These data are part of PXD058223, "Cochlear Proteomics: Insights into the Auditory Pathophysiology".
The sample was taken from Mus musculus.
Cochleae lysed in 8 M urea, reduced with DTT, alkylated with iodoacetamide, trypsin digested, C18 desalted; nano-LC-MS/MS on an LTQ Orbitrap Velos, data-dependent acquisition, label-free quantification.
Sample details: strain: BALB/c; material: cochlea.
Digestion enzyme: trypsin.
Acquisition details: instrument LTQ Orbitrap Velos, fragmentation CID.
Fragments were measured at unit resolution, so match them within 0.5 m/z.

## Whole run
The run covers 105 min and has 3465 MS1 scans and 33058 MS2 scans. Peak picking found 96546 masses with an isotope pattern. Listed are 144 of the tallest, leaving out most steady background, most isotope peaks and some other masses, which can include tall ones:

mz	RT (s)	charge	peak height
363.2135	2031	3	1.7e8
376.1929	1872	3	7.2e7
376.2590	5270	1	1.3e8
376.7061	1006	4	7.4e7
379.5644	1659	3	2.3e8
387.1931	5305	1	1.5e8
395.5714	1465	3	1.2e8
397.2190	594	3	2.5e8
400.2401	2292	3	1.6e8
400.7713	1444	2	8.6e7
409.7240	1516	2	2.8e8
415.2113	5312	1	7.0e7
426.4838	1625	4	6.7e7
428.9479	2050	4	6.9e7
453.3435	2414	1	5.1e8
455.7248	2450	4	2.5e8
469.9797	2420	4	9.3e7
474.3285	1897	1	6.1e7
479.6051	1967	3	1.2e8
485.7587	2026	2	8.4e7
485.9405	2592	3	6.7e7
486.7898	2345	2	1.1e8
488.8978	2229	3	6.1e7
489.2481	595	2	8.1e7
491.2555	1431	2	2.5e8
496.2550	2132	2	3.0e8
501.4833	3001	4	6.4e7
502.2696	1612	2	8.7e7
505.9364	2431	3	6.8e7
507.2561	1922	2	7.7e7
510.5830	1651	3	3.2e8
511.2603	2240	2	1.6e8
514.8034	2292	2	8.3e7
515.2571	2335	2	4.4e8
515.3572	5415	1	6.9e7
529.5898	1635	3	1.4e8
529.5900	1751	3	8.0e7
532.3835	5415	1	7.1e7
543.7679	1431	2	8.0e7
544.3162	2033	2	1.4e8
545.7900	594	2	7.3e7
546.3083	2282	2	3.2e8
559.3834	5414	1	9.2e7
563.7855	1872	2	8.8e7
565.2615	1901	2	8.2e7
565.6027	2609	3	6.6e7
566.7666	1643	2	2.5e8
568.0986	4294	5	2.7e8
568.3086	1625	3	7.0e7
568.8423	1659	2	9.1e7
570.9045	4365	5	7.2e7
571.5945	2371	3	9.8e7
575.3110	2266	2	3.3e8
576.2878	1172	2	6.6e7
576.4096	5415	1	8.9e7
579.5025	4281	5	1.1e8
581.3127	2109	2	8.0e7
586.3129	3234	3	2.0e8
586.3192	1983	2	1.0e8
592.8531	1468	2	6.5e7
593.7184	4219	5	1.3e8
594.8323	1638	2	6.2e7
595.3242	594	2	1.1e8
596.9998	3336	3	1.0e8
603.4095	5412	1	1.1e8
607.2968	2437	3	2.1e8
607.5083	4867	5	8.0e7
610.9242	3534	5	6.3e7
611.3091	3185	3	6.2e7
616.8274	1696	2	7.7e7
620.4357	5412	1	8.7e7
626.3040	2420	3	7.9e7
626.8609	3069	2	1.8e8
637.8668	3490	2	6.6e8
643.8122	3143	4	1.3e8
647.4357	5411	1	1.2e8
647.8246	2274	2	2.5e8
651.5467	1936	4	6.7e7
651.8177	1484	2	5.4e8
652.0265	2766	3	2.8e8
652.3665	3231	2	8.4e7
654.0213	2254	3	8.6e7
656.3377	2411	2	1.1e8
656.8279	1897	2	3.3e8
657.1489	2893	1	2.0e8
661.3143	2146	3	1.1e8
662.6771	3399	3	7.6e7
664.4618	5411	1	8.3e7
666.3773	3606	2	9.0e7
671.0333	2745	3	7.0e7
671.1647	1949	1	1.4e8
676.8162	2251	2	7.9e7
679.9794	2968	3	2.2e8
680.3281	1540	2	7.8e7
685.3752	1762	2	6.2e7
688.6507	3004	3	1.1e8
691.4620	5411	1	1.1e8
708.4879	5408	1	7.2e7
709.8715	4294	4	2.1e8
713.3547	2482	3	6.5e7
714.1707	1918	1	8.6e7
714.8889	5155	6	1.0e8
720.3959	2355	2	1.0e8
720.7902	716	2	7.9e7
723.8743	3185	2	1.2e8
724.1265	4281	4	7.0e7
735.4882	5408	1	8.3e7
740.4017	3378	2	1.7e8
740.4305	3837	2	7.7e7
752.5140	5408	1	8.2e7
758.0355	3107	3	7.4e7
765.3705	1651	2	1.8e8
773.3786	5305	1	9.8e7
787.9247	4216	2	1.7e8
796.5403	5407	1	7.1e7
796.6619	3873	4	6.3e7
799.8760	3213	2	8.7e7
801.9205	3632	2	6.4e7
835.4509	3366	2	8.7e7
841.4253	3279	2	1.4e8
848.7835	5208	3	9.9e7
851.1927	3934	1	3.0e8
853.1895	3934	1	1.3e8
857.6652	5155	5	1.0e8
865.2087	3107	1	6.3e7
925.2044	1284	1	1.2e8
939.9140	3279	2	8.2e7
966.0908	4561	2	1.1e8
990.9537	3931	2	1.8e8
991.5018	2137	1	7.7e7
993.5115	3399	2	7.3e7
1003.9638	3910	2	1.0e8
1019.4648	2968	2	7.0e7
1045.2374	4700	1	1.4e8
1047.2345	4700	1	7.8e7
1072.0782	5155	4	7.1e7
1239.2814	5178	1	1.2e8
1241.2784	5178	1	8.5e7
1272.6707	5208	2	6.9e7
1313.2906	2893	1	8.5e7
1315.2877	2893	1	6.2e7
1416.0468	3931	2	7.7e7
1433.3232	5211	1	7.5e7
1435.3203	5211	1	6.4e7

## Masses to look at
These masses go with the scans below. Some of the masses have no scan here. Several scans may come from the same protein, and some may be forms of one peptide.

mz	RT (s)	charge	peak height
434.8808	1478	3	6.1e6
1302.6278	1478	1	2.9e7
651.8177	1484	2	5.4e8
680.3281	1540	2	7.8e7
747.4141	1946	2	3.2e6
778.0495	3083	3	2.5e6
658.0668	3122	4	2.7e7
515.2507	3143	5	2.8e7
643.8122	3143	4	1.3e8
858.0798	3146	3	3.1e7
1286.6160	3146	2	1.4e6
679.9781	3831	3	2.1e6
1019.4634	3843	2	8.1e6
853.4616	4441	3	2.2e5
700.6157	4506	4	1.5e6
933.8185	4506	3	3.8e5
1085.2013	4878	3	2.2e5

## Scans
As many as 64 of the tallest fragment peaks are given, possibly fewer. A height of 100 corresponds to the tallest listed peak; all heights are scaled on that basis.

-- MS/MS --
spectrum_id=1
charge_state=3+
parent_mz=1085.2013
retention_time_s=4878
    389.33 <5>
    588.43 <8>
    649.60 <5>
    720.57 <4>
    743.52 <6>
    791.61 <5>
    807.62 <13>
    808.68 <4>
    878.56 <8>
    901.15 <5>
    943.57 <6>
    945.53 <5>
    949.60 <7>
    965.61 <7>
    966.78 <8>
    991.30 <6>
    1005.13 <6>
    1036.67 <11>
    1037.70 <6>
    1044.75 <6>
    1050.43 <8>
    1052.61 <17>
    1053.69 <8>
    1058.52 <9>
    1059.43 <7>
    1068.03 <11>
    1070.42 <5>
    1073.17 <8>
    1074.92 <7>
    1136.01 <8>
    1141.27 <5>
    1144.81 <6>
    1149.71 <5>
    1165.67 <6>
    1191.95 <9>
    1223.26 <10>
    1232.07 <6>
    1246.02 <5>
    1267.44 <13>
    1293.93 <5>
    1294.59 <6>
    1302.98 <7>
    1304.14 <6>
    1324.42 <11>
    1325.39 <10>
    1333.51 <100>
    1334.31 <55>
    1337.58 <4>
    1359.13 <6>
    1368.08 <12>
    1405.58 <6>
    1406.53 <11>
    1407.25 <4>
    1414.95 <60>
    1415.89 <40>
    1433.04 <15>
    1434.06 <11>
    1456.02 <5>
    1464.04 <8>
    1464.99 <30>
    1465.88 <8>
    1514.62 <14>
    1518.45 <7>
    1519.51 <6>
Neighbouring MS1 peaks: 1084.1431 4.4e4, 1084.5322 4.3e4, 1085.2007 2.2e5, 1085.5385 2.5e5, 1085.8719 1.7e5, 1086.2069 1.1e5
Likeliest peptide: LLVVYPWTQ[+0.9840]RYFDSFGDLSSASAIM[+15.9949]GNAK
Chance of being right: 0.75
Protein: Hemoglobin subunit beta-1 (Hbb-b1, P02088) (or a close relative), if the peptide is right
Fragment matches: 389.33 = y4; 588.43 = b5; 649.60 = y6; 720.57 = y7; 807.62 = y8; 808.68 = y8 M+1; 878.56 = y9; 965.61 = y10; 1052.61 = y11; 1053.69 = y11 M+1; 1068.03 = y20-H2O^2+; 1165.67 = y12; 1191.95 = y22^2+; 1267.44 = b22^2+; 1333.51 = y24^2+; 1337.58 = y14; 1406.53 = y25-H2O^2+ or y25-NH3^2+; 1414.95 = y25^2+; 1433.04 = b25^2+; 1464.99 = y26^2+; 1514.62 = y27^2+

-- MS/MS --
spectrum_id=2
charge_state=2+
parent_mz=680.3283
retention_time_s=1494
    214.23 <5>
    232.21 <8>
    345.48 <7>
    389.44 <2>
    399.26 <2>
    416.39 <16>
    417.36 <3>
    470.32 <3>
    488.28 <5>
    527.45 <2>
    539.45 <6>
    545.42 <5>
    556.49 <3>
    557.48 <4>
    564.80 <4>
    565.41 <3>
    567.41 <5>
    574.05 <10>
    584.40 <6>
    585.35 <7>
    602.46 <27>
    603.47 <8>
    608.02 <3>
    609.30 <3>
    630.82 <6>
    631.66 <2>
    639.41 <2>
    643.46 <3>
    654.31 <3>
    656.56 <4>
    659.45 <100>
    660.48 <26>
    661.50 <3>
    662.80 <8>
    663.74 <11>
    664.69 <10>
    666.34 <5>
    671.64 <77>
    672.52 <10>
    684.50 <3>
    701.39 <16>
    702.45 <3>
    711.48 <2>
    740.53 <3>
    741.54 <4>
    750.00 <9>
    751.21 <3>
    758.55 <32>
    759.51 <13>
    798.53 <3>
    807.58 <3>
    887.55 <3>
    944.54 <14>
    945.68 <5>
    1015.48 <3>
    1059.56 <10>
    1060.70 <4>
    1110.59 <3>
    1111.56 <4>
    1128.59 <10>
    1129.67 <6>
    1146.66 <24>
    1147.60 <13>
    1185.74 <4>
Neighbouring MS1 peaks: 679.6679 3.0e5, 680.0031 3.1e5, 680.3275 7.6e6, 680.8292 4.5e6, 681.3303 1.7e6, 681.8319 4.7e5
Likeliest peptide: VNSD[+57.0215]EVGGEALGR
Chance of being right: 0.40
Alternative assignments: VNSDE[+57.0215]VGGEALGR (0.35)
Localization is not certain.
Protein: Hemoglobin subunit beta-1 (Hbb-b1, P02088) (or a close relative), if the peptide is right
Fragment matches, taking the likeliest candidate: 232.21 = y2; 345.48 = y3; 399.26 = y4-NH3; 416.39 = y4; 417.36 = y4 M+1; 527.45 = y5-H2O; 545.42 = y5; 574.05 = y11^2+; 585.35 = b5-NH3; 602.46 = y6 or b5; 659.45 = y7; 660.48 = y7 M+1; 671.64 = prec-H2O^2+; 684.50 = b6-NH3; 701.39 = b6; 702.45 = b6 M+1; 758.55 = y8; 759.51 = y8 M+1; 798.53 = b8-NH3; 887.55 = y9; 944.54 = b9; 945.68 = b9 M+1; 1015.48 = b10; 1059.56 = y10; 1060.70 = y10 M+1; 1110.59 = b11-H2O; 1111.56 = b11-NH3; 1128.59 = b11; 1146.66 = y11; 1147.60 = y11 M+1; 1185.74 = b12

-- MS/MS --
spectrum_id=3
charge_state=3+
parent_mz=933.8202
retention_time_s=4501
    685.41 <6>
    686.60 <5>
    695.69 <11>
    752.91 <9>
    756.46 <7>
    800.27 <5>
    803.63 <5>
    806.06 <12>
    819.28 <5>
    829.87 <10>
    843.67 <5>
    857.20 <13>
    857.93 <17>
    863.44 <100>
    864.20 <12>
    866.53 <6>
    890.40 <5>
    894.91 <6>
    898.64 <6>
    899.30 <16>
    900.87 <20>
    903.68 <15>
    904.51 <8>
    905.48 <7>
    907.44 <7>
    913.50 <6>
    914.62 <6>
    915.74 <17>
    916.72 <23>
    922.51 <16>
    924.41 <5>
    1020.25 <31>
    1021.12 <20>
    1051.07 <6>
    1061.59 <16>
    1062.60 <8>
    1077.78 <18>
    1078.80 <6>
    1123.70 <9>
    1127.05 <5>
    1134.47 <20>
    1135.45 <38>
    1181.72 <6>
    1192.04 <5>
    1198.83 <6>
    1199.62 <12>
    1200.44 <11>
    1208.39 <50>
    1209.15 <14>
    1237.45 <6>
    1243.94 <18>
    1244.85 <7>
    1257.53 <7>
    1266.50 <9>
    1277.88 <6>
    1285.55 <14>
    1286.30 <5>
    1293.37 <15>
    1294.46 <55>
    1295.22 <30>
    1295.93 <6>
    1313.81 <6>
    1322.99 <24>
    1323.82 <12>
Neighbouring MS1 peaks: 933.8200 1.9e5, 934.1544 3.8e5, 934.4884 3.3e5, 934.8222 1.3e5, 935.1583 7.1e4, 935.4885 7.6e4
Likeliest peptide: VITAFNDGLNHLDSLKGTFASLSELH
Chance of being right: 0.99
Protein: Hemoglobin subunit beta-1 (Hbb-b1, P02088) (or a close relative)
Fragment matches: 685.41 = y6; 695.69 = y13^2+; 752.91 = y14^2+; 756.46 = y7; 806.06 = b15^2+ or y22^3+; 863.44 = y24^3+; 898.64 = b17^2+; 913.50 = b9-H2O; 1020.25 = y19^2+; 1061.59 = y10; 1062.60 = y10 M+1; 1077.78 = y20^2+; 1134.47 = y21^2+; 1208.39 = y22^2+; 1243.94 = y23^2+; 1266.50 = b24^2+; 1294.46 = y24^2+; 1322.99 = b25^2+

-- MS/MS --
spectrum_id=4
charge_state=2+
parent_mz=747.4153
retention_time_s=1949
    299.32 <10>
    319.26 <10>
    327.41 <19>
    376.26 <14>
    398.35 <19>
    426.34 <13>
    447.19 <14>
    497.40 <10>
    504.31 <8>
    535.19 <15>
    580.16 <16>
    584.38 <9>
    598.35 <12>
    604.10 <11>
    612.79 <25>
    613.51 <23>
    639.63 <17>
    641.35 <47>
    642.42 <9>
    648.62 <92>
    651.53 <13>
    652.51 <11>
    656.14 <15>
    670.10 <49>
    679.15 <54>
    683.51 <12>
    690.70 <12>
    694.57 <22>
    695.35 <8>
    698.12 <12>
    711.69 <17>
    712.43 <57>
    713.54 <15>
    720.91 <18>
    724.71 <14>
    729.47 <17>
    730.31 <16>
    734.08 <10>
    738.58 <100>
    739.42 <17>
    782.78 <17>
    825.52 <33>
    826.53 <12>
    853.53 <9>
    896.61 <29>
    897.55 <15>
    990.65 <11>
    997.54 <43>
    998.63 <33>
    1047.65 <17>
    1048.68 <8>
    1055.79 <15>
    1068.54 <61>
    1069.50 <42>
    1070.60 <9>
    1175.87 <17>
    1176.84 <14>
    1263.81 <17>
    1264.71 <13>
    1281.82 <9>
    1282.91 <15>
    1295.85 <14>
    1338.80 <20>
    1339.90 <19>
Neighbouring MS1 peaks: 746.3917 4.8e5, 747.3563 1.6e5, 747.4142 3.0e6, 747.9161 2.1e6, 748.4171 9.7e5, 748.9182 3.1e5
Likeliest peptide: no confident match

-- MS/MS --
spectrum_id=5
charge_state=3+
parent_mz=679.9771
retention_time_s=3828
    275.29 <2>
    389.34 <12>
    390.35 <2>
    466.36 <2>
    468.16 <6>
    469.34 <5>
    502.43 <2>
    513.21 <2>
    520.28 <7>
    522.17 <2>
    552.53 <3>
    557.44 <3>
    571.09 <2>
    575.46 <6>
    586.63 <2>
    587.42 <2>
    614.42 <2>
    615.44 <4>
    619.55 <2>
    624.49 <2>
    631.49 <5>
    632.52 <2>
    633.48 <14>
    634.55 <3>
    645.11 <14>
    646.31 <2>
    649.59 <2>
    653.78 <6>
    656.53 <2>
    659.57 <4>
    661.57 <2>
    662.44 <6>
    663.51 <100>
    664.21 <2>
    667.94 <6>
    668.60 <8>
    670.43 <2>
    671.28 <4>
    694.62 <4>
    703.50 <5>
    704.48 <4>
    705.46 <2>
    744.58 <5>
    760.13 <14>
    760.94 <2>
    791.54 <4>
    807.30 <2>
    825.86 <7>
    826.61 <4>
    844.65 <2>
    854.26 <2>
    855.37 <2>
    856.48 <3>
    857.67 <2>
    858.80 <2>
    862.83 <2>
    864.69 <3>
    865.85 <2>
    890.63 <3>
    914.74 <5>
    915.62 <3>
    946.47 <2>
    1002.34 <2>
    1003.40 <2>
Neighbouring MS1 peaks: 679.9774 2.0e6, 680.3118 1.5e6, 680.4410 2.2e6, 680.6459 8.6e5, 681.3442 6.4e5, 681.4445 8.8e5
Likeliest peptide: YFDSFGD[+57.0215]LSSASAIMGNAK
Chance of being right: 0.15
Alternative assignments: [+57.0215]-YFDSFGDLSSASAIMGNAK (0.10); YFD[+57.0215]SFGDLSSASAIMGNAK (0.10)
Localization is not certain.
Protein: Hemoglobin subunit beta-1 (Hbb-b1, P02088) (or a close relative), if the peptide is right
Fragment matches, taking the likeliest candidate: 389.34 = y4; 390.35 = y4 M+1; 520.28 = y5; 575.46 = y12^2+; 633.48 = y6; 634.55 = y6 M+1; 661.57 = y13^2+; 667.94 = b12^2+; 703.50 = b13^2+; 760.13 = b14^2+; 791.54 = y8; 864.69 = y17^2+; 946.47 = b18^2+

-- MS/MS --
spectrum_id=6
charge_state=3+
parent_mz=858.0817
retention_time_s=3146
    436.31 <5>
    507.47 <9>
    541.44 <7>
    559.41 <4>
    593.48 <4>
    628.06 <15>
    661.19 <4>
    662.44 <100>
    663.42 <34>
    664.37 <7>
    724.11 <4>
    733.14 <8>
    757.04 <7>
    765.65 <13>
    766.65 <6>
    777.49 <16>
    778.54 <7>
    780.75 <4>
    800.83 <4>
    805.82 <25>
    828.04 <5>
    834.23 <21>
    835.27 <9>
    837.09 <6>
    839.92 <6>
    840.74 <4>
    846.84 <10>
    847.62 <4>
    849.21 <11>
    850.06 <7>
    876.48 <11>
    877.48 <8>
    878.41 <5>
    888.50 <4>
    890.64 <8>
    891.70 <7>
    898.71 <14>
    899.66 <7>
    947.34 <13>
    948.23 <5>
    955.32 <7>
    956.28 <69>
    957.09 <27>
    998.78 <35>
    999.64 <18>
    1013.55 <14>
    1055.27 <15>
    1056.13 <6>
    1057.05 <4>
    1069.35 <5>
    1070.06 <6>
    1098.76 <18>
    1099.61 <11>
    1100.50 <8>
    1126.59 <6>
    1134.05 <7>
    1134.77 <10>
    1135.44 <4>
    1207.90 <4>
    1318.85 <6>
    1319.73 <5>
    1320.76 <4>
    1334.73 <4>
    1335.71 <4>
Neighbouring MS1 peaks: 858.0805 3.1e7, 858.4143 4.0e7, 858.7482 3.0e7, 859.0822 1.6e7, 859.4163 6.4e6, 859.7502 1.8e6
Likeliest peptide: GTFASLSELHC[+57.0215]DKLHVDPENFR
Chance of being right: 0.99
Protein: Hemoglobin subunit beta-1 (Hbb-b1, P02088) (or a close relative)
Fragment matches: 436.31 = y3; 507.47 = y8^2+; 559.41 = b6-H2O; 628.06 = y10^2+; 662.44 = y5; 663.42 = y5 M+1; 724.11 = b13^2+; 733.14 = y18^3+; 765.65 = y12^2+; 777.49 = y6; 778.54 = y6 M+1; 780.75 = b14^2+; 805.82 = y20^3+; 834.23 = y13^2+; 849.21 = b15^2+; 876.48 = y7; 877.48 = y7 M+1; 888.50 = b9-H2O; 890.64 = y14^2+; 898.71 = b16^2+; 955.32 = y15^2+; 956.28 = b17^2+; 998.78 = y16^2+; 1013.55 = y8; 1055.27 = y17^2+; 1069.35 = b19^2+; 1098.76 = y18^2+; 1126.59 = y9; 1134.05 = y19^2+; 1207.90 = y20^2+

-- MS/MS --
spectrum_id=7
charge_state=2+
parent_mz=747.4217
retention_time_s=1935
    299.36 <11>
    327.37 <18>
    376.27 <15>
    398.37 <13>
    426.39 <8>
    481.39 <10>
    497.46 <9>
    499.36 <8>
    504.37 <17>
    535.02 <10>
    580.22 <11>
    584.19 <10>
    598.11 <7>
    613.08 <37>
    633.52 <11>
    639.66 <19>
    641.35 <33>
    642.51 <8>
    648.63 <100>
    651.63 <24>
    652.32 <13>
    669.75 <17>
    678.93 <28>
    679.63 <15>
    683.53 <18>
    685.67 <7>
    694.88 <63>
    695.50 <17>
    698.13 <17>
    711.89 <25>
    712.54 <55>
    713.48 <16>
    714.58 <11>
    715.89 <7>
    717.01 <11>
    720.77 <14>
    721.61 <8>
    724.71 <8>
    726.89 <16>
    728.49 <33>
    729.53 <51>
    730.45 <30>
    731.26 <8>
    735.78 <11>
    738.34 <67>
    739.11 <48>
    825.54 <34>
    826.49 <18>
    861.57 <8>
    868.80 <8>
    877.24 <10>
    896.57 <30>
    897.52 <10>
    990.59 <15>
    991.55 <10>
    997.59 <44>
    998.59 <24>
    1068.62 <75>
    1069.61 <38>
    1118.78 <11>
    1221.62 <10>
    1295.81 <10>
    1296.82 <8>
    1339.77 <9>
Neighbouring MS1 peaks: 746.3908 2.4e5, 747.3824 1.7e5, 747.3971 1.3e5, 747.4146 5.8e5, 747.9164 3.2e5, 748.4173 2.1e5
Likeliest peptide: VVAGVATALAHKYH[+57.0215]
Chance of being right: 0.75
Protein: Hemoglobin subunit beta-1 (Hbb-b1, P02088) (or a close relative), if the peptide is right
Fragment matches: 299.36 = a4; 327.37 = b4; 376.27 = y2; 398.37 = a5; 426.39 = b5; 497.46 = b6; 499.36 = y8^2+; 504.37 = y3; 535.02 = y9^2+; 613.08 = y11^2+; 641.35 = y4; 642.51 = y4 M+1; 648.63 = y12^2+; 695.50 = y5-NH3; 698.13 = y13^2+; 712.54 = y5; 713.48 = y5 M+1; 738.34 = prec-H2O^2+; 825.54 = y6; 826.49 = y6 M+1; 896.57 = y7; 897.52 = y7 M+1; 990.59 = b11; 991.55 = b11 M+1; 997.59 = y8; 998.59 = y8 M+1; 1068.62 = y9; 1069.61 = y9 M+1; 1118.78 = b12; 1295.81 = y12; 1296.82 = y12 M+1

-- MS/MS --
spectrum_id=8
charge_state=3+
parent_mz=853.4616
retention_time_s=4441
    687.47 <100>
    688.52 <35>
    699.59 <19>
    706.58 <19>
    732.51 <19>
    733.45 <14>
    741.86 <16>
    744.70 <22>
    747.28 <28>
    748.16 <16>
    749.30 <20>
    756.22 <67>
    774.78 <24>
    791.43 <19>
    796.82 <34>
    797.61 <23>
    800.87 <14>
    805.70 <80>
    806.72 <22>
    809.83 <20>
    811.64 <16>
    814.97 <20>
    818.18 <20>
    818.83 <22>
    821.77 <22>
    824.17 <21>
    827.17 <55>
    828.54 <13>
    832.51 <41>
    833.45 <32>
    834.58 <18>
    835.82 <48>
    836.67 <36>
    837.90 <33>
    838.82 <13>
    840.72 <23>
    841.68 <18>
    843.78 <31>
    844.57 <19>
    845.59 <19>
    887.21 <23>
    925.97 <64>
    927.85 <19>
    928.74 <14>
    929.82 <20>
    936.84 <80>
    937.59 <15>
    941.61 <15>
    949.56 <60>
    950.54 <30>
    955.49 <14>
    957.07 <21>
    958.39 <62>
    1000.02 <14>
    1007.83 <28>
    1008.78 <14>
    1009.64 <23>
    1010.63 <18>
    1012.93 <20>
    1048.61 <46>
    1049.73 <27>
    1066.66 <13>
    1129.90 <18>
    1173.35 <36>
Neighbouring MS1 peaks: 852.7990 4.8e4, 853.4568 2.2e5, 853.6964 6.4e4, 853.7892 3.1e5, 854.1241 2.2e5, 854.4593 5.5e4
Likeliest peptide: VNSDEVGGEALGRLLVVYPWTQR
Chance of being right: 0.90
Protein: Hemoglobin subunit beta-1 (Hbb-b1, P02088) (or a close relative)
Fragment matches: 687.47 = y5; 688.52 = y5 M+1; 699.59 = b14^2+; 744.70 = y12^2+; 756.22 = b15^2+; 805.70 = b16^2+; 929.82 = y16^2+; 936.84 = b18^2+; 949.56 = y7; 950.54 = y7 M+1; 958.39 = b10 or y17^2+; 1007.83 = y18^2+; 1048.61 = y8; 1049.73 = y8 M+1; 1129.90 = y20^2+; 1173.35 = y21^2+

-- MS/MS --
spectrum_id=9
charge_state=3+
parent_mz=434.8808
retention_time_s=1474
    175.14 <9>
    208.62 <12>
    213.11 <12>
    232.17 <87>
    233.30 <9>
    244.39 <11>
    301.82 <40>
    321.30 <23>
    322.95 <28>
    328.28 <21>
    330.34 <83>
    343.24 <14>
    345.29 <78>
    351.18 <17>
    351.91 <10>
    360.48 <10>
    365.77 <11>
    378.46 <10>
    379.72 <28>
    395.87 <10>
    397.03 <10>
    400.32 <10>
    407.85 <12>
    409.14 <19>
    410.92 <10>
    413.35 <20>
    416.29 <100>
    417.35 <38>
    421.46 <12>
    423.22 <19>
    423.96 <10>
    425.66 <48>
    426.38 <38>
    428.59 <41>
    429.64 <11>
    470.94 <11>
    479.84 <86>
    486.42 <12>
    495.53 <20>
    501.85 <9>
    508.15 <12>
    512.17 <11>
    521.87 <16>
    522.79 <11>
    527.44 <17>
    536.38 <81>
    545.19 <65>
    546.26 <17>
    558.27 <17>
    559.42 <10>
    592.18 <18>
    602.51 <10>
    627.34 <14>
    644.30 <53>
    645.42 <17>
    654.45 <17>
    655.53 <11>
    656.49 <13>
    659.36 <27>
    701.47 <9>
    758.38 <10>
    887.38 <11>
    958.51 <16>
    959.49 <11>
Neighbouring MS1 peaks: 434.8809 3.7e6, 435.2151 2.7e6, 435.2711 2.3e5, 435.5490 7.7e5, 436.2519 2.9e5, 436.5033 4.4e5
Likeliest peptide: VNSDEVGGEALGR
Chance of being right: 0.99
Protein: Hemoglobin subunit beta-1 (Hbb-b1, P02088) (or a close relative)
Fragment matches: 175.14 = y1; 208.62 = y4^2+ or b4^2+; 232.17 = y2; 301.82 = y6^2+; 322.95 = b6^2+; 330.34 = y7^2+; 345.29 = y3; 351.18 = b7^2+; 379.72 = y8^2+ or b8^2+; 416.29 = y4; 417.35 = y4 M+1; 479.84 = b10^2+; 501.85 = y10^2+; 536.38 = b11^2+; 602.51 = y12^2+; 644.30 = b6; 645.42 = b6 M+1; 659.36 = y7; 758.38 = b8 or y8; 887.38 = b9 or y9; 958.51 = b10; 959.49 = b10 M+1

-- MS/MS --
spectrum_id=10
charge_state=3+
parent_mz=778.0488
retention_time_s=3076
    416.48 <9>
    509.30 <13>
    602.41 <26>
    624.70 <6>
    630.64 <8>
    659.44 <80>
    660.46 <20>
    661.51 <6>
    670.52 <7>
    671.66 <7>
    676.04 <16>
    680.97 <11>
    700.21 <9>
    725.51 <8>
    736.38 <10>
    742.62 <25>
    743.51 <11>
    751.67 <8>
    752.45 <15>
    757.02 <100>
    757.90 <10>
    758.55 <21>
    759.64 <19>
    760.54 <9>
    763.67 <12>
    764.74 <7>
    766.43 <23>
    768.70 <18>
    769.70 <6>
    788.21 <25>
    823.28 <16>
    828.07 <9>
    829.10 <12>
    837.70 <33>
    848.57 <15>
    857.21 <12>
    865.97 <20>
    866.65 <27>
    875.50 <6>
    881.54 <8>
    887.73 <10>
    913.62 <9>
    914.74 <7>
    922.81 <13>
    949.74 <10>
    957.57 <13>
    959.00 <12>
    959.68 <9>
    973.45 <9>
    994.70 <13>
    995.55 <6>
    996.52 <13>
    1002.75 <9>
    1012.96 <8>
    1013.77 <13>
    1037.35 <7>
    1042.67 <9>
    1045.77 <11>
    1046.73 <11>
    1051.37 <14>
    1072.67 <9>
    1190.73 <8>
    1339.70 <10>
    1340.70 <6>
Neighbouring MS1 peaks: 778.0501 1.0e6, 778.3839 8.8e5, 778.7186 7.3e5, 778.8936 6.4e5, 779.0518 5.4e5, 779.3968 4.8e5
Against scan 9, the neutral mass is about 1029.50 Da heavier. The peaks in common include scan 9's y4 and y7. Moved by the same mass, divided by the ion's charge: scan 9's b6^2+ to 837.70 (b15^2+ here), b10^2+ to 994.70 (b19^2+ here), b11^2+ to 1051.37 (b20^2+ here).
Likeliest peptide: AAVSC[+57.0215]LWGKVNSD[+57.0215]EVGGEALGR
Chance of being right: 0.50
Alternative assignments: AAVSC[+57.0215]LWGKVNSDE[+57.0215]VGGEALGR (0.20)
Localization is not certain.
Protein: Hemoglobin subunit beta-1 (Hbb-b1, P02088) (or a close relative), if the peptide is right
Fragment matches, taking the likeliest candidate: 416.48 = y4; 602.41 = y6 or b6; 659.44 = y7; 660.46 = y7 M+1; 758.55 = y8; 788.21 = b14^2+; 837.70 = b15^2+; 857.21 = b16-H2O^2+ or y16-H2O^2+; 865.97 = y16^2+ or b16^2+; 922.81 = y17^2+; 959.00 = b18^2+; 973.45 = b9; 994.70 = b19^2+; 1002.75 = y18^2+; 1051.37 = b20^2+; 1072.67 = b10

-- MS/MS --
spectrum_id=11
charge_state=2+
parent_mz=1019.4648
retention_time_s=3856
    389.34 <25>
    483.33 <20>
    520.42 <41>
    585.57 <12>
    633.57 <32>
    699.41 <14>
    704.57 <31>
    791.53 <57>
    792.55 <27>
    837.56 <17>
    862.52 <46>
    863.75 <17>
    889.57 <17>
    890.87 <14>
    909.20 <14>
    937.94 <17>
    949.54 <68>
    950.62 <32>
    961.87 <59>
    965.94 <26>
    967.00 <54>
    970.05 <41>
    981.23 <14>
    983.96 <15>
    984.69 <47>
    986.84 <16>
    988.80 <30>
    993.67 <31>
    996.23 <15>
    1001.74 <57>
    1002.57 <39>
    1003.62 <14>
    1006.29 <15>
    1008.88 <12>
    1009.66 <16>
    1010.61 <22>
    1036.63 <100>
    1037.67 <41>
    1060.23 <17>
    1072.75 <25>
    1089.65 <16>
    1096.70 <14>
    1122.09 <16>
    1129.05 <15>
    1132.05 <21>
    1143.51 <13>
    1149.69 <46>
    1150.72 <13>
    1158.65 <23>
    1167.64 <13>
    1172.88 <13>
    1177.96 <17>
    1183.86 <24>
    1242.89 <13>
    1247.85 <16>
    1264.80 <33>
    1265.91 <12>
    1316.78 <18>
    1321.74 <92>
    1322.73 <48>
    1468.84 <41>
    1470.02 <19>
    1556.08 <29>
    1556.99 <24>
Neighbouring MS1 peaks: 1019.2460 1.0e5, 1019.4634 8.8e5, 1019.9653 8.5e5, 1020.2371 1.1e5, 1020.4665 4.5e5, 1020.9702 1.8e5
Likeliest peptide: YFD[+57.0215]SFGDLSSASAIMGNAK
Chance of being right: 0.45
Alternative assignments: [+57.0215]-YFDSFGDLSSASAIMGNAK (0.25)
Localization is not certain.
Protein: Hemoglobin subunit beta-1 (Hbb-b1, P02088) (or a close relative), if the peptide is right
Fragment matches, taking the likeliest candidate: 389.34 = y4; 483.33 = b3; 520.42 = y5; 633.57 = y6; 699.41 = b5-H2O; 704.57 = y7; 791.53 = y8; 792.55 = y8 M+1; 862.52 = y9; 889.57 = b7; 949.54 = y10; 950.62 = y10 M+1; 1010.61 = prec-H2O^2+; 1036.63 = y11; 1037.67 = y11 M+1; 1089.65 = b9; 1149.69 = y12; 1150.72 = y12 M+1; 1158.65 = b10-H2O; 1264.80 = y13; 1265.91 = y13 M+1; 1321.74 = y14; 1322.73 = y14 M+1; 1468.84 = y15; 1470.02 = y15 M+1

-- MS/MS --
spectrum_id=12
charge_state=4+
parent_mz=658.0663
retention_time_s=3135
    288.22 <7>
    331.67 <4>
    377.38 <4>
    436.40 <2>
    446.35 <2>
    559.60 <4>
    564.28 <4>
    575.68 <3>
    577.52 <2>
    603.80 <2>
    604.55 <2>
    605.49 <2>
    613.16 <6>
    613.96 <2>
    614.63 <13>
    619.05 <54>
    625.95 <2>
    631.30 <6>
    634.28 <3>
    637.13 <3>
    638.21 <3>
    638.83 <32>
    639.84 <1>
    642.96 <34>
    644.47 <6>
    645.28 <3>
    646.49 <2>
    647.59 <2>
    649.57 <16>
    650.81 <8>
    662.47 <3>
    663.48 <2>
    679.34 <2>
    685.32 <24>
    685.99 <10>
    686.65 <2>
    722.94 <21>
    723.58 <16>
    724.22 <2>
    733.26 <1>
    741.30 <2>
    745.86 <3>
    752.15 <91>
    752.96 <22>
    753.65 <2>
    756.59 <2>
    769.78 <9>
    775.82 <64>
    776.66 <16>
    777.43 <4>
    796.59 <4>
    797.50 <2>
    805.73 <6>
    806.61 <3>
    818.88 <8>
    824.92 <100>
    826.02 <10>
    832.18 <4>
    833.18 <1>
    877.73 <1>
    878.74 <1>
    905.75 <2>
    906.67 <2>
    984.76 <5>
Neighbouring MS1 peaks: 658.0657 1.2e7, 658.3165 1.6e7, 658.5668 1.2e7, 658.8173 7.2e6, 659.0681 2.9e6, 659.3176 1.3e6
Likeliest peptide: GTFASLSELH[+57.0215]C[+57.0215]DKLHVDPENFR
Chance of being right: 0.40
Alternative assignments: GTFASLSELHC[+57.0215]DKLH[+57.0215]VDPENFR (0.15); GTFASLSE[+57.0215]LHC[+57.0215]DKLHVDPENFR (0.10); GTFASLSELHC[+57.0215]D[+57.0215]KLHVDPENFR (0.05)
Localization is not certain.
Protein: Hemoglobin subunit beta-1 (Hbb-b1, P02088) (or a close relative), if the peptide is right
Fragment matches, taking the likeliest candidate: 288.22 = b3-H2O; 377.38 = b4; 662.47 = y5; 685.32 = y11^2+ or y16^3+; 722.94 = y17^3+; 752.15 = b13^2+ or y18^3+; 775.82 = y19^3+

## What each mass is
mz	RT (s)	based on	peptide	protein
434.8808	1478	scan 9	VNSDEVGGEALGR	Hbb-b1 (or a close relative)
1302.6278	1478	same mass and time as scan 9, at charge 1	VNSDEVGGEALGR	Hbb-b1 (or a close relative)
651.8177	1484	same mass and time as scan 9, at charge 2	VNSDEVGGEALGR	Hbb-b1 (or a close relative)
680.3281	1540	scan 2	VNSD[+57.0215]EVGGEALGR (only a guess)	Hbb-b1 (or a close relative), if the peptide is right
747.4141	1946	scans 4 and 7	VVAGVATALAHKYH[+57.0215] (uncertain)	Hbb-b1 (or a close relative), if the peptide is right
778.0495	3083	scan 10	AAVSC[+57.0215]LWGKVNSD[+57.0215]EVGGEALGR (uncertain)	Hbb-b1 (or a close relative), if the peptide is right
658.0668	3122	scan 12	GTFASLSELH[+57.0215]C[+57.0215]DKLHVDPENFR (only a guess)	Hbb-b1 (or a close relative), if the peptide is right
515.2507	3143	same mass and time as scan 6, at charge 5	GTFASLSELHC[+57.0215]DKLHVDPENFR	Hbb-b1 (or a close relative)
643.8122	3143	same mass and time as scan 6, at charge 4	GTFASLSELHC[+57.0215]DKLHVDPENFR	Hbb-b1 (or a close relative)
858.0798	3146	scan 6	GTFASLSELHC[+57.0215]DKLHVDPENFR	Hbb-b1 (or a close relative)
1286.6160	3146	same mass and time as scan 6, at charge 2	GTFASLSELHC[+57.0215]DKLHVDPENFR	Hbb-b1 (or a close relative)
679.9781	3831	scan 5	YFDSFGD[+57.0215]LSSASAIMGNAK (only a guess)	Hbb-b1 (or a close relative), if the peptide is right
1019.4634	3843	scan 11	YFD[+57.0215]SFGDLSSASAIMGNAK (only a guess)	Hbb-b1 (or a close relative), if the peptide is right
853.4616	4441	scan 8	VNSDEVGGEALGRLLVVYPWTQR	Hbb-b1 (or a close relative)
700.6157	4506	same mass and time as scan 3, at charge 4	VITAFNDGLNHLDSLKGTFASLSELH	Hbb-b1 (or a close relative)
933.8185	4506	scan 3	VITAFNDGLNHLDSLKGTFASLSELH	Hbb-b1 (or a close relative)
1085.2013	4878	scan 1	LLVVYPWTQ[+0.9840]RYFDSFGDLSSASAIM[+15.9949]GNAK (uncertain)	Hbb-b1 (or a close relative), if the peptide is right

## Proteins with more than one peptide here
- Scans 3, 6, 8 and 9: 4 peptides of Hemoglobin subunit beta-1 (Hbb-b1, P02088). These scans cover residues 19-41 and 68-105 of its 147 residues. 1 of the peptides could also come from a close relative. Scans 1, 2, 5, 7, 10, 11 and 12 may belong here too.